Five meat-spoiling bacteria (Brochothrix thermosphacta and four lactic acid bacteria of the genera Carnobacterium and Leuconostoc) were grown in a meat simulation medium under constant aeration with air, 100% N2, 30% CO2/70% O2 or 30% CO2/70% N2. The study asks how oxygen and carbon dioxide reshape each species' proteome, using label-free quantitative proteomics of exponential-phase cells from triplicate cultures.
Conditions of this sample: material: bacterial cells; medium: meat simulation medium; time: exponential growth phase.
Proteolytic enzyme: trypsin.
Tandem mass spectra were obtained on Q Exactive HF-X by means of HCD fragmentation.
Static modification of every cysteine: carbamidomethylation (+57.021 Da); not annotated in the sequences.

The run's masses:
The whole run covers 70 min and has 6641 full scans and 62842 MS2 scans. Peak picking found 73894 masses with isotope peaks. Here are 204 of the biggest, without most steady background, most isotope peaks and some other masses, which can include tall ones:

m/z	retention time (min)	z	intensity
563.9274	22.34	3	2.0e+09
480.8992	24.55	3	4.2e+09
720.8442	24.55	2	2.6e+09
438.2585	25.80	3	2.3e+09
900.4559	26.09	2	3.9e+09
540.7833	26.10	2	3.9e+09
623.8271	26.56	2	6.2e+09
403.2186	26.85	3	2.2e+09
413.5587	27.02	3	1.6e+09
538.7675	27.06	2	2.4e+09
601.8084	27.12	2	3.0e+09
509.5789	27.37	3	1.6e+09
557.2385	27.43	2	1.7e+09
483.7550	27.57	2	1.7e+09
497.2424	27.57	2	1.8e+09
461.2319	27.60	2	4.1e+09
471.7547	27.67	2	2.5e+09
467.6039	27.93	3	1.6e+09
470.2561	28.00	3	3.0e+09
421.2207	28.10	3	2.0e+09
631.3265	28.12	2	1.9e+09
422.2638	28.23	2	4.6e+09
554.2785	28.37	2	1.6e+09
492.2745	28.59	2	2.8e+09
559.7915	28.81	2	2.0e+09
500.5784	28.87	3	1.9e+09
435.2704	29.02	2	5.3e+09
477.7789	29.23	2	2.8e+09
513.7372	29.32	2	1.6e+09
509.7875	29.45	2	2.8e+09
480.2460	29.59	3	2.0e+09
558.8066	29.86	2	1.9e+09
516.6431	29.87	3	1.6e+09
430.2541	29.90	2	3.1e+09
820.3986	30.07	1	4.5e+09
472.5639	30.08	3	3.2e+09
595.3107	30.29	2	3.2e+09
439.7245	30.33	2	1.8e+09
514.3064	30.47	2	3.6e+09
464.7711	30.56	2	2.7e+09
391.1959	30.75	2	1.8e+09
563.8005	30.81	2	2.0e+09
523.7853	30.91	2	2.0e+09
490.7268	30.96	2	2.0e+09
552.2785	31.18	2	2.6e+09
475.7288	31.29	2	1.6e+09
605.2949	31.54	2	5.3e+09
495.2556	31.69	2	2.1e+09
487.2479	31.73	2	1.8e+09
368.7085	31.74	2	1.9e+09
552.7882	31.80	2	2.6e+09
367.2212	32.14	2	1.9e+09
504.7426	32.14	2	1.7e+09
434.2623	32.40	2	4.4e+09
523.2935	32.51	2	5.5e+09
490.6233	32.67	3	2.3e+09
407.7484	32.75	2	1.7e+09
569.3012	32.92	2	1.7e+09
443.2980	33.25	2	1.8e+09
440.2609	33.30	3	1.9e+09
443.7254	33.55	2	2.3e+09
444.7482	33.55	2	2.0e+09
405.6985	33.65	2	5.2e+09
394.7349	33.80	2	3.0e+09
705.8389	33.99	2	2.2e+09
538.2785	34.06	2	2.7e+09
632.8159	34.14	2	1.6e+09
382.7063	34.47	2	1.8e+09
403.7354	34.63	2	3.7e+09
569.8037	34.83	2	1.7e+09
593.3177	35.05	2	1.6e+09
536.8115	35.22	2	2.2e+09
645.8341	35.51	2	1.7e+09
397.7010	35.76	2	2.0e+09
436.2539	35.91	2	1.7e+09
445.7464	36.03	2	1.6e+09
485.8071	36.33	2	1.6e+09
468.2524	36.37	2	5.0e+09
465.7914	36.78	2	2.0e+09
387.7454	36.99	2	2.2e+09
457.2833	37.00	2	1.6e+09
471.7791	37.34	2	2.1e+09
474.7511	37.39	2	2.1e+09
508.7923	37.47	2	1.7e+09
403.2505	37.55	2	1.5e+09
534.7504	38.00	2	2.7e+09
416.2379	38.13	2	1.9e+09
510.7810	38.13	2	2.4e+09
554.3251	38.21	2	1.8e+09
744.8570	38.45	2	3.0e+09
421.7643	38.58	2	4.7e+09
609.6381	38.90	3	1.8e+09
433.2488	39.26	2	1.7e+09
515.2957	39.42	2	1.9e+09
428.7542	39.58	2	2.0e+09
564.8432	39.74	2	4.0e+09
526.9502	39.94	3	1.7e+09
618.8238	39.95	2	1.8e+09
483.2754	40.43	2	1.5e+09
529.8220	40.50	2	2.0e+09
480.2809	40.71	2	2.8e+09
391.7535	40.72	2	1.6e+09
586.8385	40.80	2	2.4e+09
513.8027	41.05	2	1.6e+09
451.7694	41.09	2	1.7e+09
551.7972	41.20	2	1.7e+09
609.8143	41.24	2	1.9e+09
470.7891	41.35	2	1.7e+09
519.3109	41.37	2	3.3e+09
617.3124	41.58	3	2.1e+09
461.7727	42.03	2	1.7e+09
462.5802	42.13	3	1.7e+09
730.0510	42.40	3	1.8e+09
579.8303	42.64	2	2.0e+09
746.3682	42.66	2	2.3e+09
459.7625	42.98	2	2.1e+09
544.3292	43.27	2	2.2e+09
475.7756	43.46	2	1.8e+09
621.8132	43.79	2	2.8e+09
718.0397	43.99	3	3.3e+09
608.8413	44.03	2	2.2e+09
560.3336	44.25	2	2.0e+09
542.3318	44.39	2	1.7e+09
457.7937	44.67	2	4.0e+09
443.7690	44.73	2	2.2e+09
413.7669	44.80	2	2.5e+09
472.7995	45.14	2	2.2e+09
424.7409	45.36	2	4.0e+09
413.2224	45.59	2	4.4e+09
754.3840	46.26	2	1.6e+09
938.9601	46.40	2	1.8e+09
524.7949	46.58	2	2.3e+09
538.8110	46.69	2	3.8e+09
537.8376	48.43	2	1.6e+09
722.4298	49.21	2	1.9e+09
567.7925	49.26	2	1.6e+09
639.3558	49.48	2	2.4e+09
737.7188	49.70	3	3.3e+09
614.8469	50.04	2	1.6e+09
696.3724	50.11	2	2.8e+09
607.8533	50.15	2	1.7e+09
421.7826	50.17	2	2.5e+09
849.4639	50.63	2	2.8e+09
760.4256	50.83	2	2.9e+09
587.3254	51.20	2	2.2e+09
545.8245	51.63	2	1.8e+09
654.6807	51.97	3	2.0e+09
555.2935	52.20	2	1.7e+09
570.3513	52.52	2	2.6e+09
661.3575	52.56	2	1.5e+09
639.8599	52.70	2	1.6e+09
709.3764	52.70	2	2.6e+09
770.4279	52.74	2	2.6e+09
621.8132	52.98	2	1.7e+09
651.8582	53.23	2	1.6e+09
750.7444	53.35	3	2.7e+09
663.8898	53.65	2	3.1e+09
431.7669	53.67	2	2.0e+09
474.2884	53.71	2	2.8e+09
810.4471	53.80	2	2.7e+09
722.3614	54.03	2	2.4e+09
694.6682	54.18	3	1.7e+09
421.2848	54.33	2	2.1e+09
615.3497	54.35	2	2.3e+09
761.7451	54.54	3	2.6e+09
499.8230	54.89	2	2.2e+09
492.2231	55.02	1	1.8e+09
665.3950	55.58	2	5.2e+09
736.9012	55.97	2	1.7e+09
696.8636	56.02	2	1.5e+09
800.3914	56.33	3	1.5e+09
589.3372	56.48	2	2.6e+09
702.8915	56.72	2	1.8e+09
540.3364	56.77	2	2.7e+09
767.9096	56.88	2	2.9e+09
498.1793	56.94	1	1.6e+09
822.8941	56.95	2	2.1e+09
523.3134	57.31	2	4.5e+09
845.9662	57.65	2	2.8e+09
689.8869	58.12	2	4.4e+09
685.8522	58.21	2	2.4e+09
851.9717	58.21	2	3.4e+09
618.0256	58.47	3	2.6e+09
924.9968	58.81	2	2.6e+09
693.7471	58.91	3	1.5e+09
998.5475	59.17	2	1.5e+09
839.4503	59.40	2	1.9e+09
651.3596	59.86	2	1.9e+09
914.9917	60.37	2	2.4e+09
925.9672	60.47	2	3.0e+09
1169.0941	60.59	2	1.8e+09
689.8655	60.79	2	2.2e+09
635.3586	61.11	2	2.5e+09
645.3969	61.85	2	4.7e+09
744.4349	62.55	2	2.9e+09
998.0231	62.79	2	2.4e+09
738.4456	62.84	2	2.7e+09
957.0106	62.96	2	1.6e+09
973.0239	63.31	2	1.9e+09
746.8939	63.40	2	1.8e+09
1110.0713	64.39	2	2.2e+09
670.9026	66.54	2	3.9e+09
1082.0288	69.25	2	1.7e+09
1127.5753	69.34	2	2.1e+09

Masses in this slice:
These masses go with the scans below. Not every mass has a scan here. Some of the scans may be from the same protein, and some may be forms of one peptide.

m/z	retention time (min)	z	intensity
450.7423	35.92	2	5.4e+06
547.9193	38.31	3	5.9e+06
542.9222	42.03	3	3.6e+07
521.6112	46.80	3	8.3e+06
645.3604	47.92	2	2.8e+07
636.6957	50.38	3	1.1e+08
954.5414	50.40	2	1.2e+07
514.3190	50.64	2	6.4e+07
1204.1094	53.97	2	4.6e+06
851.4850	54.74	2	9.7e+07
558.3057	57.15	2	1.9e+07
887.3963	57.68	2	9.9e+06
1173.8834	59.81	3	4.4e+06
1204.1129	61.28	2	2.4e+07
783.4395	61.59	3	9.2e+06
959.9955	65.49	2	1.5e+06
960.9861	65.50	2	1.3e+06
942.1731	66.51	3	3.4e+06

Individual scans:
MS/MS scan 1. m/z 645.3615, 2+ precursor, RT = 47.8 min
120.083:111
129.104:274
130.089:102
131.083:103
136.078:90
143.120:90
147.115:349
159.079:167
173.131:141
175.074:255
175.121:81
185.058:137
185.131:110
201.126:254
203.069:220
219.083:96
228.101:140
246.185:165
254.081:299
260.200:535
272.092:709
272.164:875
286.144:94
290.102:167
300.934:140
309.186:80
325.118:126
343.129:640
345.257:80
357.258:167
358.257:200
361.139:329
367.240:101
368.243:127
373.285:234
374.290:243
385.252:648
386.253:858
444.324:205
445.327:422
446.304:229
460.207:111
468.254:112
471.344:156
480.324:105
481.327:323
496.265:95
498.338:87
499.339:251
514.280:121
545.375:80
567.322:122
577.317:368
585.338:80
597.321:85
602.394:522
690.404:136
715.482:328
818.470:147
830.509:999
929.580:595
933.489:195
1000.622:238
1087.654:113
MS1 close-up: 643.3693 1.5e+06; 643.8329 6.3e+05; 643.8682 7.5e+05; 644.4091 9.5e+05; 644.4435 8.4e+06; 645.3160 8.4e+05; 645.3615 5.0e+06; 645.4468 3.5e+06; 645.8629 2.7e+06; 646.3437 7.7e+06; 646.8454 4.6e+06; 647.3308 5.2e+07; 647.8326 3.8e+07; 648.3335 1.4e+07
Plausible peptides:
1. DSSAVDLGVTVVK [99%]
From: acetyl-CoA C-acetyltransferase (RAK27_11095, A0AAW9K0D9)
Peak annotations:
129.10  y1-H2O+
130.09  y1-NH3+
147.12  y1+
175.07  a2+
185.06  b2-H2O+
203.07  b2+
246.19  y2+
272.09  b3-H2O+
286.14  AVD internal
290.10  b3+
343.13  b4-H2O+
345.26  y3+
361.14  b4+
446.30  y4+
460.21  b5+
545.38  y5+
602.39  y6+
715.48  y7+
830.51  y8+
929.58  y9+
1000.62  y10+
1087.65  y11+

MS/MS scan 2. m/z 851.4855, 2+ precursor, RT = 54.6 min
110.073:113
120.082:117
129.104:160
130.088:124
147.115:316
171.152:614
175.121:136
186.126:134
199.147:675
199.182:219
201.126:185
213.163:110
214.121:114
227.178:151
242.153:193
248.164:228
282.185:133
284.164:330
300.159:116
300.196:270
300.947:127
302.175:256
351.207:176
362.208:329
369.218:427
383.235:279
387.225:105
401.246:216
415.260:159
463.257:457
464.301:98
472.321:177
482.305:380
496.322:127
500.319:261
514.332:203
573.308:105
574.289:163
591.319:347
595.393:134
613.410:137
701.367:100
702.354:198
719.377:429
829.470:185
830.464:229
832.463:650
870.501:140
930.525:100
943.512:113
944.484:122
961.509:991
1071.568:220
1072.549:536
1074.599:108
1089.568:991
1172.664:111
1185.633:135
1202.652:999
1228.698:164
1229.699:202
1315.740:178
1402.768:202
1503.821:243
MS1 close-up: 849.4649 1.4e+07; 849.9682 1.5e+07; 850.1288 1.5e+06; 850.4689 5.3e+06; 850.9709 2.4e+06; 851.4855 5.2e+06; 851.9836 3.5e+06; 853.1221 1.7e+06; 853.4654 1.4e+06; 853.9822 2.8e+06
Plausible peptides:
1. VVTSLLQELQQTNTK [99%]
From: acetyl-CoA C-acetyltransferase (RAK27_11095, A0AAW9K0D9)
Peak annotations:
129.10  y1-H2O+
130.09  y1-NH3+
147.12  y1+
171.15  a2+
199.15  b2+
199.18  LL-CO internal
201.13  VT internal
227.18  LL internal
242.15  LQ internal
248.16  y2+
282.19  b3-H2O+
284.16  TSL-H2O internal
300.20  b3+
302.18  TSL internal
362.21  y3+
369.22  b4-H2O+
387.23  b4+
401.25  VTSL internal
415.26  TSLL internal
463.26  y4+
472.32  a5+
482.31  b5-H2O+
500.32  b5+
573.31  y5-H2O+
574.29  y5-NH3+
591.32  y5+
595.39  b6-H2O+
701.37  y6-H2O+
702.35  y6-NH3+
719.38  y6+
832.46  y7+
870.50  b8+
944.48  y8-NH3+
961.51  y8+
1072.55  y9-NH3+
1089.57  y9+
1185.63  y10-NH3+
1202.65  y10+
1315.74  y11+
1402.77  y12+
1503.82  y13+

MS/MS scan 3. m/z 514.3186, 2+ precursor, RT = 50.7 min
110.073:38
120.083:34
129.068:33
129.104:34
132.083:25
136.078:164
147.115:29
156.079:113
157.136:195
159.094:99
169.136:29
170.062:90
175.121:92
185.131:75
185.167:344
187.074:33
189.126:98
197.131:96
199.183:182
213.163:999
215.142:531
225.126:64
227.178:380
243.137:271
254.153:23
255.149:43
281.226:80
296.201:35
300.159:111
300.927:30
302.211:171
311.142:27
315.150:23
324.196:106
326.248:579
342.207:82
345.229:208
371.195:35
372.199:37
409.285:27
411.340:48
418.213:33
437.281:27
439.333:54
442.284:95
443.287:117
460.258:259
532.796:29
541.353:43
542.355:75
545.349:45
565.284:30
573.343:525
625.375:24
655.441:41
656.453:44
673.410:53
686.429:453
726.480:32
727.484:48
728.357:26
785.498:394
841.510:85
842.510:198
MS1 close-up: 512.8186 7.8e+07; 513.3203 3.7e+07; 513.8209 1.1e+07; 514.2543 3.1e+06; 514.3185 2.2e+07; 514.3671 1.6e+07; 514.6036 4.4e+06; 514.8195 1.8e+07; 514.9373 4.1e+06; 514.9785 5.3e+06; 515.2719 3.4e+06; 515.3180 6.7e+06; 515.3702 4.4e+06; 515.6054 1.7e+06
Plausible peptides:
1. EIVIIDAVR [99%]
From: acetyl-CoA C-acetyltransferase (RAK27_11095, A0AAW9K0D9)
Peak annotations:
175.12  y1+
215.14  a2+
225.13  b2-H2O+
243.14  b2+
324.20  b3-H2O+
326.25  IVI internal
342.21  b3+
345.23  y3+
437.28  b4-H2O+
439.33  IVII internal
460.26  y4+
573.34  y5+
686.43  y6+
785.50  y7+
Probable second peptide in the scan: AIDALVPIGR (2+, m/z 512.82): b2+ 185.13, b3+ 300.16, b4+ 371.20, y4+ 442.28, y5+ 541.35

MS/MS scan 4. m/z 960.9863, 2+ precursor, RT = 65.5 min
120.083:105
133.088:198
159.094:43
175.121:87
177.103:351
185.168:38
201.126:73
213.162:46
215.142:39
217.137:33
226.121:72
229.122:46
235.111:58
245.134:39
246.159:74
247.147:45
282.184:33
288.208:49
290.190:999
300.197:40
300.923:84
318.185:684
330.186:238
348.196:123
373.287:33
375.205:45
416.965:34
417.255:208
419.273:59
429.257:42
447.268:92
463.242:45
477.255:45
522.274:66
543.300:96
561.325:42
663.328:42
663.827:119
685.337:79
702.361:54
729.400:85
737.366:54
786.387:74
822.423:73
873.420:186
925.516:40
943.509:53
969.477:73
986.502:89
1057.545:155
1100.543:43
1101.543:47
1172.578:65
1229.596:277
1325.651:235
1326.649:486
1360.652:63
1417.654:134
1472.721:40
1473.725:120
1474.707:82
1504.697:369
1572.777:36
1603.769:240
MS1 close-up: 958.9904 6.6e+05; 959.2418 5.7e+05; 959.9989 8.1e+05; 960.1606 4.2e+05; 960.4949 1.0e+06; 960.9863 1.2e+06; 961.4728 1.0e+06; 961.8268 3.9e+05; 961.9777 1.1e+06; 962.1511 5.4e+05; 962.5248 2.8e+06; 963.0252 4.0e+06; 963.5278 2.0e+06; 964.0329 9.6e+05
Plausible peptides:
1. FSIVFPQ(+0.98)MFGGGYAELR with an M+1 precursor [90%]
From: Chromosome partition protein Smc (smc, A0AAW9JV18)
Peak annotations:
120.08  Imm-F
175.12  y1+
235.11  b2+
288.21  y2+
330.19  b3-H2O+
348.20  b3+
417.26  y3+
419.27  a4+
429.26  b4-H2O+
447.27  b4+
663.83  y12++
822.42  y8+
1100.54  y10+
1101.54  y10+ iso1
1326.65  y12+
1572.78  y14+

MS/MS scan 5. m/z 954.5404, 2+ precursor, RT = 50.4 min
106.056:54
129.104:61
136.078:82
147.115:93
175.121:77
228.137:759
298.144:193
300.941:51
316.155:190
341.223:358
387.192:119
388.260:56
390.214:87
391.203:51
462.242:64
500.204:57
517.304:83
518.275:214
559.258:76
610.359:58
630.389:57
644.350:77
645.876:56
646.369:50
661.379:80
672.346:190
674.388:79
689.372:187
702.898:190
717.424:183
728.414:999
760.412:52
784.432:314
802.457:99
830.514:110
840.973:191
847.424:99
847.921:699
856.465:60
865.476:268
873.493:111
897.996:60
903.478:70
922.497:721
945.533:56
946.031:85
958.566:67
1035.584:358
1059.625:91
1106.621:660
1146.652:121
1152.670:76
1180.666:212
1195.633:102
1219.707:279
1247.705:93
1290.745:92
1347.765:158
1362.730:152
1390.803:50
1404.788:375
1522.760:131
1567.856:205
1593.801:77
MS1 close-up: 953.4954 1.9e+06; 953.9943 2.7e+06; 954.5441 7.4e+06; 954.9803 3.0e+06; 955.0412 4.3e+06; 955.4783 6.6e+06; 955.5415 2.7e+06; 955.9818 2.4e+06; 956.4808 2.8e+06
Plausible peptides:
1. LNIYGGAIALGHPIGASGAR [99%]
From: acetyl-CoA C-acetyltransferase (RAK27_11095, A0AAW9K0D9)
Peak annotations:
136.08  Imm-Y
175.12  y1+
228.14  b2+
341.22  b3+
390.21  y4+
391.20  NIY internal
518.28  y6+
610.36  y13++
645.88  y14++
661.38  a7+
672.35  b7-NH3+
674.39  y15++
689.37  b7+
702.90  y16++
728.41  y8+
784.43  y17++
802.46  b8+
840.97  y18++
856.47  b9-NH3+
865.48  y9+
873.49  b9+
898.00  y19++
922.50  y10+
945.53  precursor-H2O++
946.03  precursor-NH3++
1035.58  y11+
1106.62  y12+
1152.67  a12+
1180.67  b12+
1219.71  y13+
1290.75  y14+
1347.77  y15+
1390.80  b14+
1404.79  y16+
1567.86  y17+
Probable second peptide in the scan: DSIACDTSTQLSLEQIK (2+, m/z 954.98): y1+ 147.12, b3+ 316.16, b4+ 387.19, y3+ 388.26, y4+ 517.30, y5+ 630.39, y6+ 717.42, y7+ 830.51, y8+ 958.57, y9+ 1059.63, y10+ 1146.65, y11+ 1247.71, y12+ 1362.73, y13+ 1522.76, y14+ 1593.80

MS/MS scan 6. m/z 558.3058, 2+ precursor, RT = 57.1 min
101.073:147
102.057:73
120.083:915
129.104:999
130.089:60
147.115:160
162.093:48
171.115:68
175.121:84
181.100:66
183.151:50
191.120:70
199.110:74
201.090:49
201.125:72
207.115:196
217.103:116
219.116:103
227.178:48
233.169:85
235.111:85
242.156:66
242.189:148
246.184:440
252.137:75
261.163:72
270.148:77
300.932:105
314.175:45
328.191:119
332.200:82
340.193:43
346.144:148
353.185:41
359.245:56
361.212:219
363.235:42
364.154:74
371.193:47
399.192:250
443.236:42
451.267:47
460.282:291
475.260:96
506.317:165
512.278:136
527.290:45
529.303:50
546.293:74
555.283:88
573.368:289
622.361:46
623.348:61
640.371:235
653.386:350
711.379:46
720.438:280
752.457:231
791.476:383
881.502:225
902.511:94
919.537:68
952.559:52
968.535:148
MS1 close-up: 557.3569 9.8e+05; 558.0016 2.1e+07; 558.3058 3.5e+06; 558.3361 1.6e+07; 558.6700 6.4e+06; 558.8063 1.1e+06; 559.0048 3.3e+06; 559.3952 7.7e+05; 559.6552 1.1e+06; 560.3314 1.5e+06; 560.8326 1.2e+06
Plausible peptides:
1. FSEVFFAIR [99%]
From: Chromosome partition protein Smc (smc, A0AAW9JV18)
Peak annotations:
102.06  Imm-E
120.08  Imm-F
175.12  y1+
207.12  a2+
217.10  b2-H2O+
235.11  b2+
332.20  FAI internal
346.14  b3-H2O+
359.25  y3+
364.15  b3+
506.32  y4+
653.39  y5+
752.46  y6+
881.50  y7+
968.54  y8+
Probable second peptide in the scan: LKPTAELQAFLVDVK (3+, m/z 558.00): y1+ 147.12, b2+ 242.19, y2+ 246.18, y3+ 361.21, y4+ 460.28, y5+ 573.37, b6+ 640.37, y6+ 720.44, y7+ 791.48, y8+ 919.54, b9+ 952.56

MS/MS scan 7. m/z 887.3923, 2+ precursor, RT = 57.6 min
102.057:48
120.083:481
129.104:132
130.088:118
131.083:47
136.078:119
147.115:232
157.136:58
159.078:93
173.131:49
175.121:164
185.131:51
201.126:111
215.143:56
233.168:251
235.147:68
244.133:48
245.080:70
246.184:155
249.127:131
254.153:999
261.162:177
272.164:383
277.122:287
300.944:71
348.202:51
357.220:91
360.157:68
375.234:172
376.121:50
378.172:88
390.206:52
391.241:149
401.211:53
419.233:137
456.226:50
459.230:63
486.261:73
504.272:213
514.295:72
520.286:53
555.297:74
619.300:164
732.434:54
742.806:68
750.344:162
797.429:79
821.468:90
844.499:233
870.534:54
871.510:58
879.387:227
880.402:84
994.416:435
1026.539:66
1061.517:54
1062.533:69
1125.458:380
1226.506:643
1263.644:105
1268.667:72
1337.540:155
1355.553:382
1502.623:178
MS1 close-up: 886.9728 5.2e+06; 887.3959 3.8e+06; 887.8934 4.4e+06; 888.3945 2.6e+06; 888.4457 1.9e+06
Plausible peptides:
1. ASLFETMDEMDEEVK [99%]
From: Chromosome partition protein Smc (smc, A0AAW9JV18)
Peak annotations:
102.06  Imm-E
120.08  Imm-F
129.10  y1-H2O+
130.09  y1-NH3+
131.08  a2+
147.12  y1+
159.08  b2+
173.13  SL-CO internal
201.13  SL internal
233.17  LF-CO internal
245.08  DE internal
246.18  y2+
249.13  FE-CO internal
254.15  b3-H2O+
261.16  LF internal
272.16  b3+
277.12  FE internal
357.22  y3-H2O+
376.12  MDE internal
378.17  FET internal
390.21  LFE internal
391.24  a4+
419.23  b4+
486.26  y4-H2O+
504.27  y4+
619.30  y5+
742.81  y12-H2O++
750.34  y6+
879.39  y7+
994.42  y8+
1125.46  y9+
1226.51  y10+
1337.54  y11-H2O+
1355.55  y11+
1502.62  y12+

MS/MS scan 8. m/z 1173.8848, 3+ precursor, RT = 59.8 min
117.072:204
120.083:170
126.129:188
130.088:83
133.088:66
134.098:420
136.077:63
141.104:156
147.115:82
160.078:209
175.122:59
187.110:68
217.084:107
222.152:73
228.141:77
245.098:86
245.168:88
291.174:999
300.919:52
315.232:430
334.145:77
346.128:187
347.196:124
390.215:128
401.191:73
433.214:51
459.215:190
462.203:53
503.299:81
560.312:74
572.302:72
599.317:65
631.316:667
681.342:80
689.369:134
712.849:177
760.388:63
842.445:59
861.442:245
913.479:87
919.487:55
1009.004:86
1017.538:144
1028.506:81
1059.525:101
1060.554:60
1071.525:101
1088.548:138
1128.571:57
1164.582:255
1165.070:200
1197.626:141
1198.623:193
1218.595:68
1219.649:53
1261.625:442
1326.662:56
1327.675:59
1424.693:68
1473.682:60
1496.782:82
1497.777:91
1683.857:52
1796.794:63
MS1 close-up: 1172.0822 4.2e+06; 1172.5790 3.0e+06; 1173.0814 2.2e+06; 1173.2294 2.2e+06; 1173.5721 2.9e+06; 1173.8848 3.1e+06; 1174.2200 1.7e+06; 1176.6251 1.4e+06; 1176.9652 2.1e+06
Plausible peptides:
1. SEELINSMFHDGLTDAFGEYPM(+15.99)GVTAENVAEK with an M+2 precursor [90%]
From: acetyl-CoA C-acetyltransferase (RAK27_11095, A0AAW9K0D9)
Peak annotations:
120.08  Imm-F
130.09  y1-NH3+
136.08  Imm-Y
147.12  y1+
217.08  b2+
334.15  DAF internal
346.13  b3+
347.20  y3+
401.19  PM(+15.99)GV internal
459.22  b4+
560.31  y5+
572.30  b5+
599.32  y12-CH4SO++
631.32  y12++
712.85  y13++
760.39  y7+
861.44  y8+
1017.54  y10+
1164.58  y11+
1197.63  y12-CH4SO+
1198.62  y12-CH4SO+ iso1
1261.63  y12+
1424.69  y13+
1473.68  b13+

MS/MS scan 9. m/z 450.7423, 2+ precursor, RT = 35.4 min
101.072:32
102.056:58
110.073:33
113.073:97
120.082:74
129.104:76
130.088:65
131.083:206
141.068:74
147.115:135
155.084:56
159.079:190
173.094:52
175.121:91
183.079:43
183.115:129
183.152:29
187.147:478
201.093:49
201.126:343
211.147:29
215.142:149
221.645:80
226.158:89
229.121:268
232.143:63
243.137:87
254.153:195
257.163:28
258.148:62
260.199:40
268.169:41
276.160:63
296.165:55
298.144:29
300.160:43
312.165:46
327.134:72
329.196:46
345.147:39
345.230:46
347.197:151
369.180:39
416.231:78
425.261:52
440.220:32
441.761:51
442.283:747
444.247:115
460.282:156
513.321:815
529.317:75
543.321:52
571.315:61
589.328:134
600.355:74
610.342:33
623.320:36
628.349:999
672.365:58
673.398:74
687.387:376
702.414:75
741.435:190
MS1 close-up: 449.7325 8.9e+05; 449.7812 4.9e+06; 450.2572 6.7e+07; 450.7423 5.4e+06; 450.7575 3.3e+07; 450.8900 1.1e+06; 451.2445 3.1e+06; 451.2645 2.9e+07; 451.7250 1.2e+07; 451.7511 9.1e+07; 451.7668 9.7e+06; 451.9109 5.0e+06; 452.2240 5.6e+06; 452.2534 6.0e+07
Plausible peptides:
1. DLEVPAEK [99%]
From: acetyl-CoA C-acetyltransferase (RAK27_11095, A0AAW9K0D9)
Peak annotations:
102.06  Imm-E
129.10  y1-H2O+
130.09  y1-NH3+
147.12  y1+
201.13  a2+
229.12  b2+
258.15  y2-H2O+
276.16  y2+
347.20  y3+
444.25  y4+
543.32  y5+
672.37  y6+
Probable second peptide in the scan: GTIDAPIGR (2+, m/z 450.26): b2+ 159.08, y1+ 175.12, y2+ 232.14, y3+ 345.23, y4+ 442.28, y5+ 513.32, y6+ 628.35, y7+ 741.44

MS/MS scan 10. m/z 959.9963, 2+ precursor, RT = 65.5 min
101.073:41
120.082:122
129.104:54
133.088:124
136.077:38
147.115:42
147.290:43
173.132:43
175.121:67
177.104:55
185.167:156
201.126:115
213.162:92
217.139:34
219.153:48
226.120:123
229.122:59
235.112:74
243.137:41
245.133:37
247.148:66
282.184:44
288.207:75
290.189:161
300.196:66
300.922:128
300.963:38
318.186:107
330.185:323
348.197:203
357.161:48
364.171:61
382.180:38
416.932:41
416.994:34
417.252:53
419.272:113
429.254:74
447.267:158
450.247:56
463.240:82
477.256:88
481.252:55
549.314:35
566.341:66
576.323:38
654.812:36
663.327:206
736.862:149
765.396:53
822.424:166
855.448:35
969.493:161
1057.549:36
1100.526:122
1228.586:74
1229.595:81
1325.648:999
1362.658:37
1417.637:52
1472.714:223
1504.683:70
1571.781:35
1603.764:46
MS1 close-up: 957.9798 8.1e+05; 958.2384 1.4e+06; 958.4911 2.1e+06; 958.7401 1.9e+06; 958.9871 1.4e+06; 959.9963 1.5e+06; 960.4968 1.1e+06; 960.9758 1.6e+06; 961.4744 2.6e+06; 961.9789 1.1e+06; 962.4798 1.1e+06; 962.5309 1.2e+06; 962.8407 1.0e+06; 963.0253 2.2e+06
Plausible peptides:
1. FSIVFPQMFGGGYAELR [99%]
From: Chromosome partition protein Smc (smc, A0AAW9JV18)
Peak annotations:
101.07  Imm-Q
120.08  Imm-F
136.08  Imm-Y
173.13  SI-CO internal
175.12  y1+
185.17  IV-CO internal
201.13  SI internal
213.16  IV internal
219.15  VF-CO internal
226.12  PQ internal
235.11  b2+
243.14  EL internal
245.13  FP internal
247.15  VF internal
282.18  SIV-H2O internal
288.21  y2+
300.20  SIV internal
330.19  b3-H2O+
348.20  b3+
357.16  PQM internal
417.25  y3+
419.27  a4+
429.25  b4-H2O+
447.27  b4+
576.32  b5-H2O+
654.81  y12-NH3++
663.33  y12++
736.86  y13++
765.40  y7+
822.42  y8+
969.49  y9+
1100.53  y10+
1228.59  y11+
1229.60  y11+ iso1
1325.65  y12+
1472.71  y13+
1571.78  y14+

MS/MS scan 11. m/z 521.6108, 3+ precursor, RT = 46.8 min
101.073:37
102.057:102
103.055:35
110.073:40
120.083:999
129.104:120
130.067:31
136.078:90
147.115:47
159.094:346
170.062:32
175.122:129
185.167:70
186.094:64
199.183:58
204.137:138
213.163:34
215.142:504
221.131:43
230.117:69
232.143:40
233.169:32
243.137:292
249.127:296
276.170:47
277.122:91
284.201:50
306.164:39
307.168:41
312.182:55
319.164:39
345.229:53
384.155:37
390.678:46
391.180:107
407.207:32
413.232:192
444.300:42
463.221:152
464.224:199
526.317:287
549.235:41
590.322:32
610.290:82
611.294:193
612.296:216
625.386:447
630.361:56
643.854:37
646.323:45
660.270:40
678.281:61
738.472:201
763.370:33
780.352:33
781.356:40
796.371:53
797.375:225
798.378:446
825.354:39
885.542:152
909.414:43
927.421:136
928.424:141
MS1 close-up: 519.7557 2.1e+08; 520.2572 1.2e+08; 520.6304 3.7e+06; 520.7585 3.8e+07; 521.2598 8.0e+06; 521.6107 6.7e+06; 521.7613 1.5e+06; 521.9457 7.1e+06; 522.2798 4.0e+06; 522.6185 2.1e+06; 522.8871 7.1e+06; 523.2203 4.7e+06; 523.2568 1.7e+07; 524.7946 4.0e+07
Plausible peptides:
1. FEGDTQFIVITHR [99%]
From: Chromosome partition protein Smc (smc, A0AAW9JV18)
Peak annotations:
101.07  Imm-Q
102.06  Imm-E
110.07  Imm-H
120.08  Imm-F
175.12  y1+
249.13  a2+
277.12  b2+
312.18  y2+
413.23  y3+
526.32  y4+
625.39  y5+
643.85  y11++
660.27  b6-H2O+
678.28  b6+
738.47  y6+
825.35  b7+
885.54  y7+

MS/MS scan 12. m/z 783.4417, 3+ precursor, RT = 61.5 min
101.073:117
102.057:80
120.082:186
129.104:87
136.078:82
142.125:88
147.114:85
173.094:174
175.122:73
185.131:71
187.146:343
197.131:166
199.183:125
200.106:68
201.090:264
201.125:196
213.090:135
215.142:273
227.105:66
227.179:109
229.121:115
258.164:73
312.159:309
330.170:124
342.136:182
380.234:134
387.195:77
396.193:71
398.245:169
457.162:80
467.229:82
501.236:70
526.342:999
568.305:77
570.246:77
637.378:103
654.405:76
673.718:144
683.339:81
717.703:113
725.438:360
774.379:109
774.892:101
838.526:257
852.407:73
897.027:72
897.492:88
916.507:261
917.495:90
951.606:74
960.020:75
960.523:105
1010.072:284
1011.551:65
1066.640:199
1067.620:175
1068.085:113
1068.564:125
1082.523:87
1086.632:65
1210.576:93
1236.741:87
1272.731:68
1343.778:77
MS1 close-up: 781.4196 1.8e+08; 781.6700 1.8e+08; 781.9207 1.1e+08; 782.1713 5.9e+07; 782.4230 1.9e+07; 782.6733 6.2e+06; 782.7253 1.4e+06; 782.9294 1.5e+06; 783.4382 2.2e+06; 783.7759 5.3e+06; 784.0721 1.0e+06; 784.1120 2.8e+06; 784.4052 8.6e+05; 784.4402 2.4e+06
Plausible peptides:
1. LTDPEDLLNTGIDIIAQPPGKK [99%]
From: Chromosome partition protein Smc (smc, A0AAW9JV18)
Peak annotations:
101.07  Imm-Q
102.06  Imm-E
129.10  y1-H2O+
147.11  y1+
185.13  IA internal
187.15  a2+
197.13  b2-H2O+
199.18  LL-CO internal
200.11  AQ internal
201.13  DL-CO internal
213.09  DP internal
215.14  b2+
227.11  PE internal
227.18  LL internal
229.12  DL internal
312.16  b3-H2O+
330.17  b3+
342.14  DPE internal
380.23  PPGK internal
387.20  TGID internal
457.16  DPED internal
526.34  y5+
568.31  PEDLL internal
637.38  y6-NH3+
654.41  y6+
673.72  y19+++
725.44  y7+
838.53  y8+
897.03  y17++
951.61  y9+
1010.07  y19++
1066.64  y10+
1236.74  y12+

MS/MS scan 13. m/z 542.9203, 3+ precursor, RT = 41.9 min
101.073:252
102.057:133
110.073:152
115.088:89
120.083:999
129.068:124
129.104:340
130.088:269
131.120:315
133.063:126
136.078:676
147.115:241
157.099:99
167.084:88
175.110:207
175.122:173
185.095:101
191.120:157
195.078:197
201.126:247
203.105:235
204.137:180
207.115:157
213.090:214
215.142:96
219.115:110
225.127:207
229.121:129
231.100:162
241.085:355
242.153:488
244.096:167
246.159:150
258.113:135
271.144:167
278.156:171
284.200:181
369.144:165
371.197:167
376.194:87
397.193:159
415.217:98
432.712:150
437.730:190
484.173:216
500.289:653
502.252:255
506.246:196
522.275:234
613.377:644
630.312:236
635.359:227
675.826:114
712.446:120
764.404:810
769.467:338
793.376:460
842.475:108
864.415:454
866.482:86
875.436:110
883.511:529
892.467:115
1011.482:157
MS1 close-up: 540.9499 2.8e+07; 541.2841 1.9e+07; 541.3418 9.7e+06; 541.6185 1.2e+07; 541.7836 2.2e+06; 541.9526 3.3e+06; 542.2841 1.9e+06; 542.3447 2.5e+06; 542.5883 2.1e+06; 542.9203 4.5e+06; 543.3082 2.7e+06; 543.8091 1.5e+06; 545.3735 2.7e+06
Plausible peptides:
1. EEQDLFAYQSHMK with an M+1 precursor [99%]
From: acetyl-CoA C-acetyltransferase (RAK27_11095, A0AAW9K0D9)
Peak annotations:
101.07  Imm-Q
102.06  a1+
110.07  Imm-H
120.08  Imm-F
129.10  y1-H2O+
130.09  y1-NH3+
136.08  Imm-Y
147.12  y1+
231.10  a2+
241.09  b2-H2O+
278.16  y2+
369.14  b3-H2O+
376.19  DLF internal
397.19  y6++
415.22  y3+
432.71  y7++
484.17  b4-H2O+
502.25  y4+
506.25  y8++
630.31  y5+
675.83  y11-NH3++
793.38  y6+
864.42  y7+
1011.48  y8+

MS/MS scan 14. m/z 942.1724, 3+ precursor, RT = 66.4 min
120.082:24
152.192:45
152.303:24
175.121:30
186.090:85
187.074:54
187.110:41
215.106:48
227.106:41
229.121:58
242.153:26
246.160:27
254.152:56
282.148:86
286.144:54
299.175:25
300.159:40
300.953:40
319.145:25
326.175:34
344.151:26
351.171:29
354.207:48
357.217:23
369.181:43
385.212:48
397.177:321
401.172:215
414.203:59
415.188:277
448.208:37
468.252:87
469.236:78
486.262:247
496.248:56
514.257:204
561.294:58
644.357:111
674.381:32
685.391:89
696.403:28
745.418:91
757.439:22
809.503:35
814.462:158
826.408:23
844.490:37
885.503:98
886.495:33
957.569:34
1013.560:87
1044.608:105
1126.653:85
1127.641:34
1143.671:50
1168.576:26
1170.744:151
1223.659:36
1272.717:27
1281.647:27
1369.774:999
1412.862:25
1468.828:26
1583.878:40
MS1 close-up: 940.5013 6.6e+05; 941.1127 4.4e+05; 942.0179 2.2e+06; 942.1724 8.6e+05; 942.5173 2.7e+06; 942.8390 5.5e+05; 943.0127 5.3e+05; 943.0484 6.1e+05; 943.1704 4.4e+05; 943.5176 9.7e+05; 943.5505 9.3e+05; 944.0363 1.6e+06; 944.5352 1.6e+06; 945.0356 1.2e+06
Plausible peptides:
1. ANIDPESVDQVIFGNVLQAGLGQNVAR [99%]
From: acetyl-CoA C-acetyltransferase (RAK27_11095, A0AAW9K0D9)
Peak annotations:
120.08  Imm-F
175.12  y1+
186.09  b2+
242.15  AGL internal
246.16  y2+
282.15  b3-NH3+
299.18  b3+
319.15  FGN internal
326.18  IDP internal
397.18  b4-NH3+
414.20  b4+
644.36  y6+
757.44  y7+
814.46  y8+
826.41  b8+
885.50  y9+
1013.56  y10+
1126.65  y11+
1168.58  b11+
1281.65  b12+

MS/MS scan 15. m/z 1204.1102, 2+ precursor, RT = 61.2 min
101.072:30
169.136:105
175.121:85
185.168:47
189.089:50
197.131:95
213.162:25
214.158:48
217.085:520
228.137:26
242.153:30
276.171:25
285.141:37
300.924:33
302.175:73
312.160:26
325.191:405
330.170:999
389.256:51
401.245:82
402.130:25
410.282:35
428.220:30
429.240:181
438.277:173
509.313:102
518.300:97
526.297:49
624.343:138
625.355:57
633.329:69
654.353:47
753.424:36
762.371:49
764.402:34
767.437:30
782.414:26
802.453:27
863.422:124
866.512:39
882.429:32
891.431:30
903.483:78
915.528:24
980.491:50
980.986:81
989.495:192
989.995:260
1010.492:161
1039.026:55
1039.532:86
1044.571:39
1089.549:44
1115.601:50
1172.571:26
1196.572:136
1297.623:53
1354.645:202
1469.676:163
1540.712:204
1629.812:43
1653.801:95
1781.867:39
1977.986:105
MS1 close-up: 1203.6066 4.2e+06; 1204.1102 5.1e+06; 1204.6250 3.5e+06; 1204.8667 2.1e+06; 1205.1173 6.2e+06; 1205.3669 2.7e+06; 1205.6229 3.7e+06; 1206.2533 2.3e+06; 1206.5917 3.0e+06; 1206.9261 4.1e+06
Plausible peptides:
1. SEIVPVQLADGTWFTEDETIR with an M+1 precursor [99%]
From: acetyl-CoA C-acetyltransferase (RAK27_11095, A0AAW9K0D9)
Peak annotations:
101.07  Imm-Q
169.14  VP-CO internal
175.12  y1+
185.17  IV-CO internal
189.09  a2+
197.13  VP internal
213.16  IV internal
214.16  QL-CO internal
217.09  b2+
228.14  VQ internal
242.15  QL internal
302.18  a3+
312.16  b3-H2O+
325.19  PVQ internal
330.17  b3+
389.26  y3+
401.25  a4+
428.22  QLAD internal
429.24  b4+
438.28  PVQL internal
509.31  PVQLA internal
518.30  y4+
526.30  b5+
624.34  PVQLAD internal
633.33  y5+
753.42  b7+
762.37  y6+
863.42  y7+
866.51  b8+
882.43  y15-H2O++
891.43  y15++
980.49  y17-H2O++
980.99  y17-NH3++
989.50  y17++
990.00  y17++ iso1
1010.49  y8+
1039.03  y18++
1039.53  y18++ iso1
1196.57  y9+
1297.62  y10+
1354.65  y11+
1469.68  y12+
1540.71  y13+
1653.80  y14+
1781.87  y15+
1977.99  y17+

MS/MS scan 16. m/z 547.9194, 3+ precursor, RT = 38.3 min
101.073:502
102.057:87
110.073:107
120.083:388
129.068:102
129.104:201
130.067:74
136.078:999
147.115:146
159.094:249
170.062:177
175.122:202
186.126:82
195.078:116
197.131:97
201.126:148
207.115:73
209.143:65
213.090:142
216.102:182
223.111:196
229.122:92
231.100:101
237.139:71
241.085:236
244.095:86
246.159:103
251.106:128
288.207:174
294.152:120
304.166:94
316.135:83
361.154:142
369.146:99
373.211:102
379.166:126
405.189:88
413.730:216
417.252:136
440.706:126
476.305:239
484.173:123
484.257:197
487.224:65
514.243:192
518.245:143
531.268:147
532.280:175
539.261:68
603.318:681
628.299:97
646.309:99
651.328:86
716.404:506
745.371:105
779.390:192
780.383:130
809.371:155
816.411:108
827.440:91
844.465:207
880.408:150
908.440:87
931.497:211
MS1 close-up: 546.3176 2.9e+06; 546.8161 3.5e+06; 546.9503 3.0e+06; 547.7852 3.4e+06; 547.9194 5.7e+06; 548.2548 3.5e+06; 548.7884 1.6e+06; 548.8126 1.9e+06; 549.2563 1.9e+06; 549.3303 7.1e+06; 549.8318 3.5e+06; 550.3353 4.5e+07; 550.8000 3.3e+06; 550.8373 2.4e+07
Plausible peptides:
1. EEQDLFAYQSHM(+15.99)K [99%]
From: acetyl-CoA C-acetyltransferase (RAK27_11095, A0AAW9K0D9)
Peak annotations:
101.07  Imm-Q
102.06  a1+
110.07  Imm-H
120.08  Imm-F
129.10  y1-H2O+
136.08  Imm-Y
147.12  y1+
231.10  a2+
241.09  b2-H2O+
294.15  y2+
369.15  b3-H2O+
405.19  y6++
440.71  y7++
484.17  b4-H2O+
514.24  y8++
518.25  y4+
628.30  y10++
646.31  y5+
745.37  y6-CH4SO+
809.37  y6+
816.41  y7-CH4SO+
880.41  y7+
Probable second peptide in the scan: YSQIADEIR (2+, m/z 547.78): y1+ 175.12, b2+ 251.11, y2+ 288.21, b3+ 379.17, y3+ 417.25, y4+ 532.28, y5+ 603.32, y6+ 716.40, y7+ 844.47, y8+ 931.50

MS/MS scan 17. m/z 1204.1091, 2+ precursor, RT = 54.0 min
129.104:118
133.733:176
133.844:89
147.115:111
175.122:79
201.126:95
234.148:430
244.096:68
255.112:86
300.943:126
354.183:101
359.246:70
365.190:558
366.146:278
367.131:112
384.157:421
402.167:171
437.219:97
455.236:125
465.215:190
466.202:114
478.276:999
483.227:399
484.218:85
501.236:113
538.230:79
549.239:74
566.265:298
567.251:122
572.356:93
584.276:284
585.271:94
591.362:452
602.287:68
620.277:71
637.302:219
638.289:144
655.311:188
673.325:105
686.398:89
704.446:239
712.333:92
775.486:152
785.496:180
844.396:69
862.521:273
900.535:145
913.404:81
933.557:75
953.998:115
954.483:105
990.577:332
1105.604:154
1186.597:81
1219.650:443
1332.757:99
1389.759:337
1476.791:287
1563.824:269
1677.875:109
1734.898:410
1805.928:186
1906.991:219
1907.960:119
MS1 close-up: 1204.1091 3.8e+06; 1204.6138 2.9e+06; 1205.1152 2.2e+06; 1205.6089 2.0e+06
Plausible peptides:
1. ENGTVTAGNSSGINDGASALILMSK [99%]
From: acetyl-CoA C-acetyltransferase (RAK27_11095, A0AAW9K0D9)
Peak annotations:
129.10  y1-H2O+
147.12  y1+
201.13  TV internal
234.15  y2+
244.10  b2+
365.19  y3+
384.16  b4-H2O+
402.17  b4+
478.28  y4+
483.23  b5-H2O+
501.24  b5+
584.28  b6-H2O+
591.36  y5+
602.29  b6+
655.31  b7-H2O+
673.33  b7+
704.45  y6+
712.33  b8-H2O+
775.49  y7+
844.40  b9+
862.52  y8+
933.56  y9+
954.00  y20++
990.58  y10+
1105.60  y11+
1219.65  y12+
1389.76  y14+
1476.79  y15+
1563.82  y16+
1677.88  y17+
1734.90  y18+
1805.93  y19+
1906.99  y20+

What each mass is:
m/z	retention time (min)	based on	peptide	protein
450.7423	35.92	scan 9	DLEVPAEK	acetyl-CoA C-acetyltransferase (A0AAW9K0D9)
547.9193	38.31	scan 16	EEQDLFAYQSHM(+15.99)K	acetyl-CoA C-acetyltransferase (A0AAW9K0D9)
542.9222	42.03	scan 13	EEQDLFAYQSHMK with an M+1 precursor	acetyl-CoA C-acetyltransferase (A0AAW9K0D9)
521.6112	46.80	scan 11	FEGDTQFIVITHR	smc
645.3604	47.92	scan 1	DSSAVDLGVTVVK	acetyl-CoA C-acetyltransferase (A0AAW9K0D9)
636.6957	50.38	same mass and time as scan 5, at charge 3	LNIYGGAIALGHPIGASGAR	acetyl-CoA C-acetyltransferase (A0AAW9K0D9)
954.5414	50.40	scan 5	LNIYGGAIALGHPIGASGAR	acetyl-CoA C-acetyltransferase (A0AAW9K0D9)
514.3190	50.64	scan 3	EIVIIDAVR	acetyl-CoA C-acetyltransferase (A0AAW9K0D9)
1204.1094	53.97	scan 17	ENGTVTAGNSSGINDGASALILMSK	acetyl-CoA C-acetyltransferase (A0AAW9K0D9)
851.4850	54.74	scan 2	VVTSLLQELQQTNTK	acetyl-CoA C-acetyltransferase (A0AAW9K0D9)
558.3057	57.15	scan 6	FSEVFFAIR	smc
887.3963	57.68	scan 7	ASLFETMDEMDEEVK	smc
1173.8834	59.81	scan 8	SEELINSMFHDGLTDAFGEYPM(+15.99)GVTAENVAEK with an M+2 precursor	acetyl-CoA C-acetyltransferase (A0AAW9K0D9)
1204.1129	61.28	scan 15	SEIVPVQLADGTWFTEDETIR with an M+1 precursor	acetyl-CoA C-acetyltransferase (A0AAW9K0D9)
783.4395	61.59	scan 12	LTDPEDLLNTGIDIIAQPPGKK	smc
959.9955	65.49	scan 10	FSIVFPQMFGGGYAELR	smc
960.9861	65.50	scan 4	FSIVFPQ(+0.98)MFGGGYAELR with an M+1 precursor	smc
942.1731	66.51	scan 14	ANIDPESVDQVIFGNVLQAGLGQNVAR	acetyl-CoA C-acetyltransferase (A0AAW9K0D9)

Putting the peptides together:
- Scans 1, 2, 3, 5, 8, 9, 13, 14, 15, 16 and 17: 10 peptides of acetyl-CoA C-acetyltransferase (RAK27_11095, A0AAW9K0D9). These scans cover residues 3-11, 23-35, 41-67, 136-167, 173-185, 197-217, 234-258 and 326-368 of its 389 residues.
- Scans 4, 6, 7, 10, 11 and 12: 5 peptides of Chromosome partition protein Smc (smc, A0AAW9JV18). These scans cover residues 1017-1031, 1034-1042, 1045-1083 and 1139-1151 of its 1190 residues.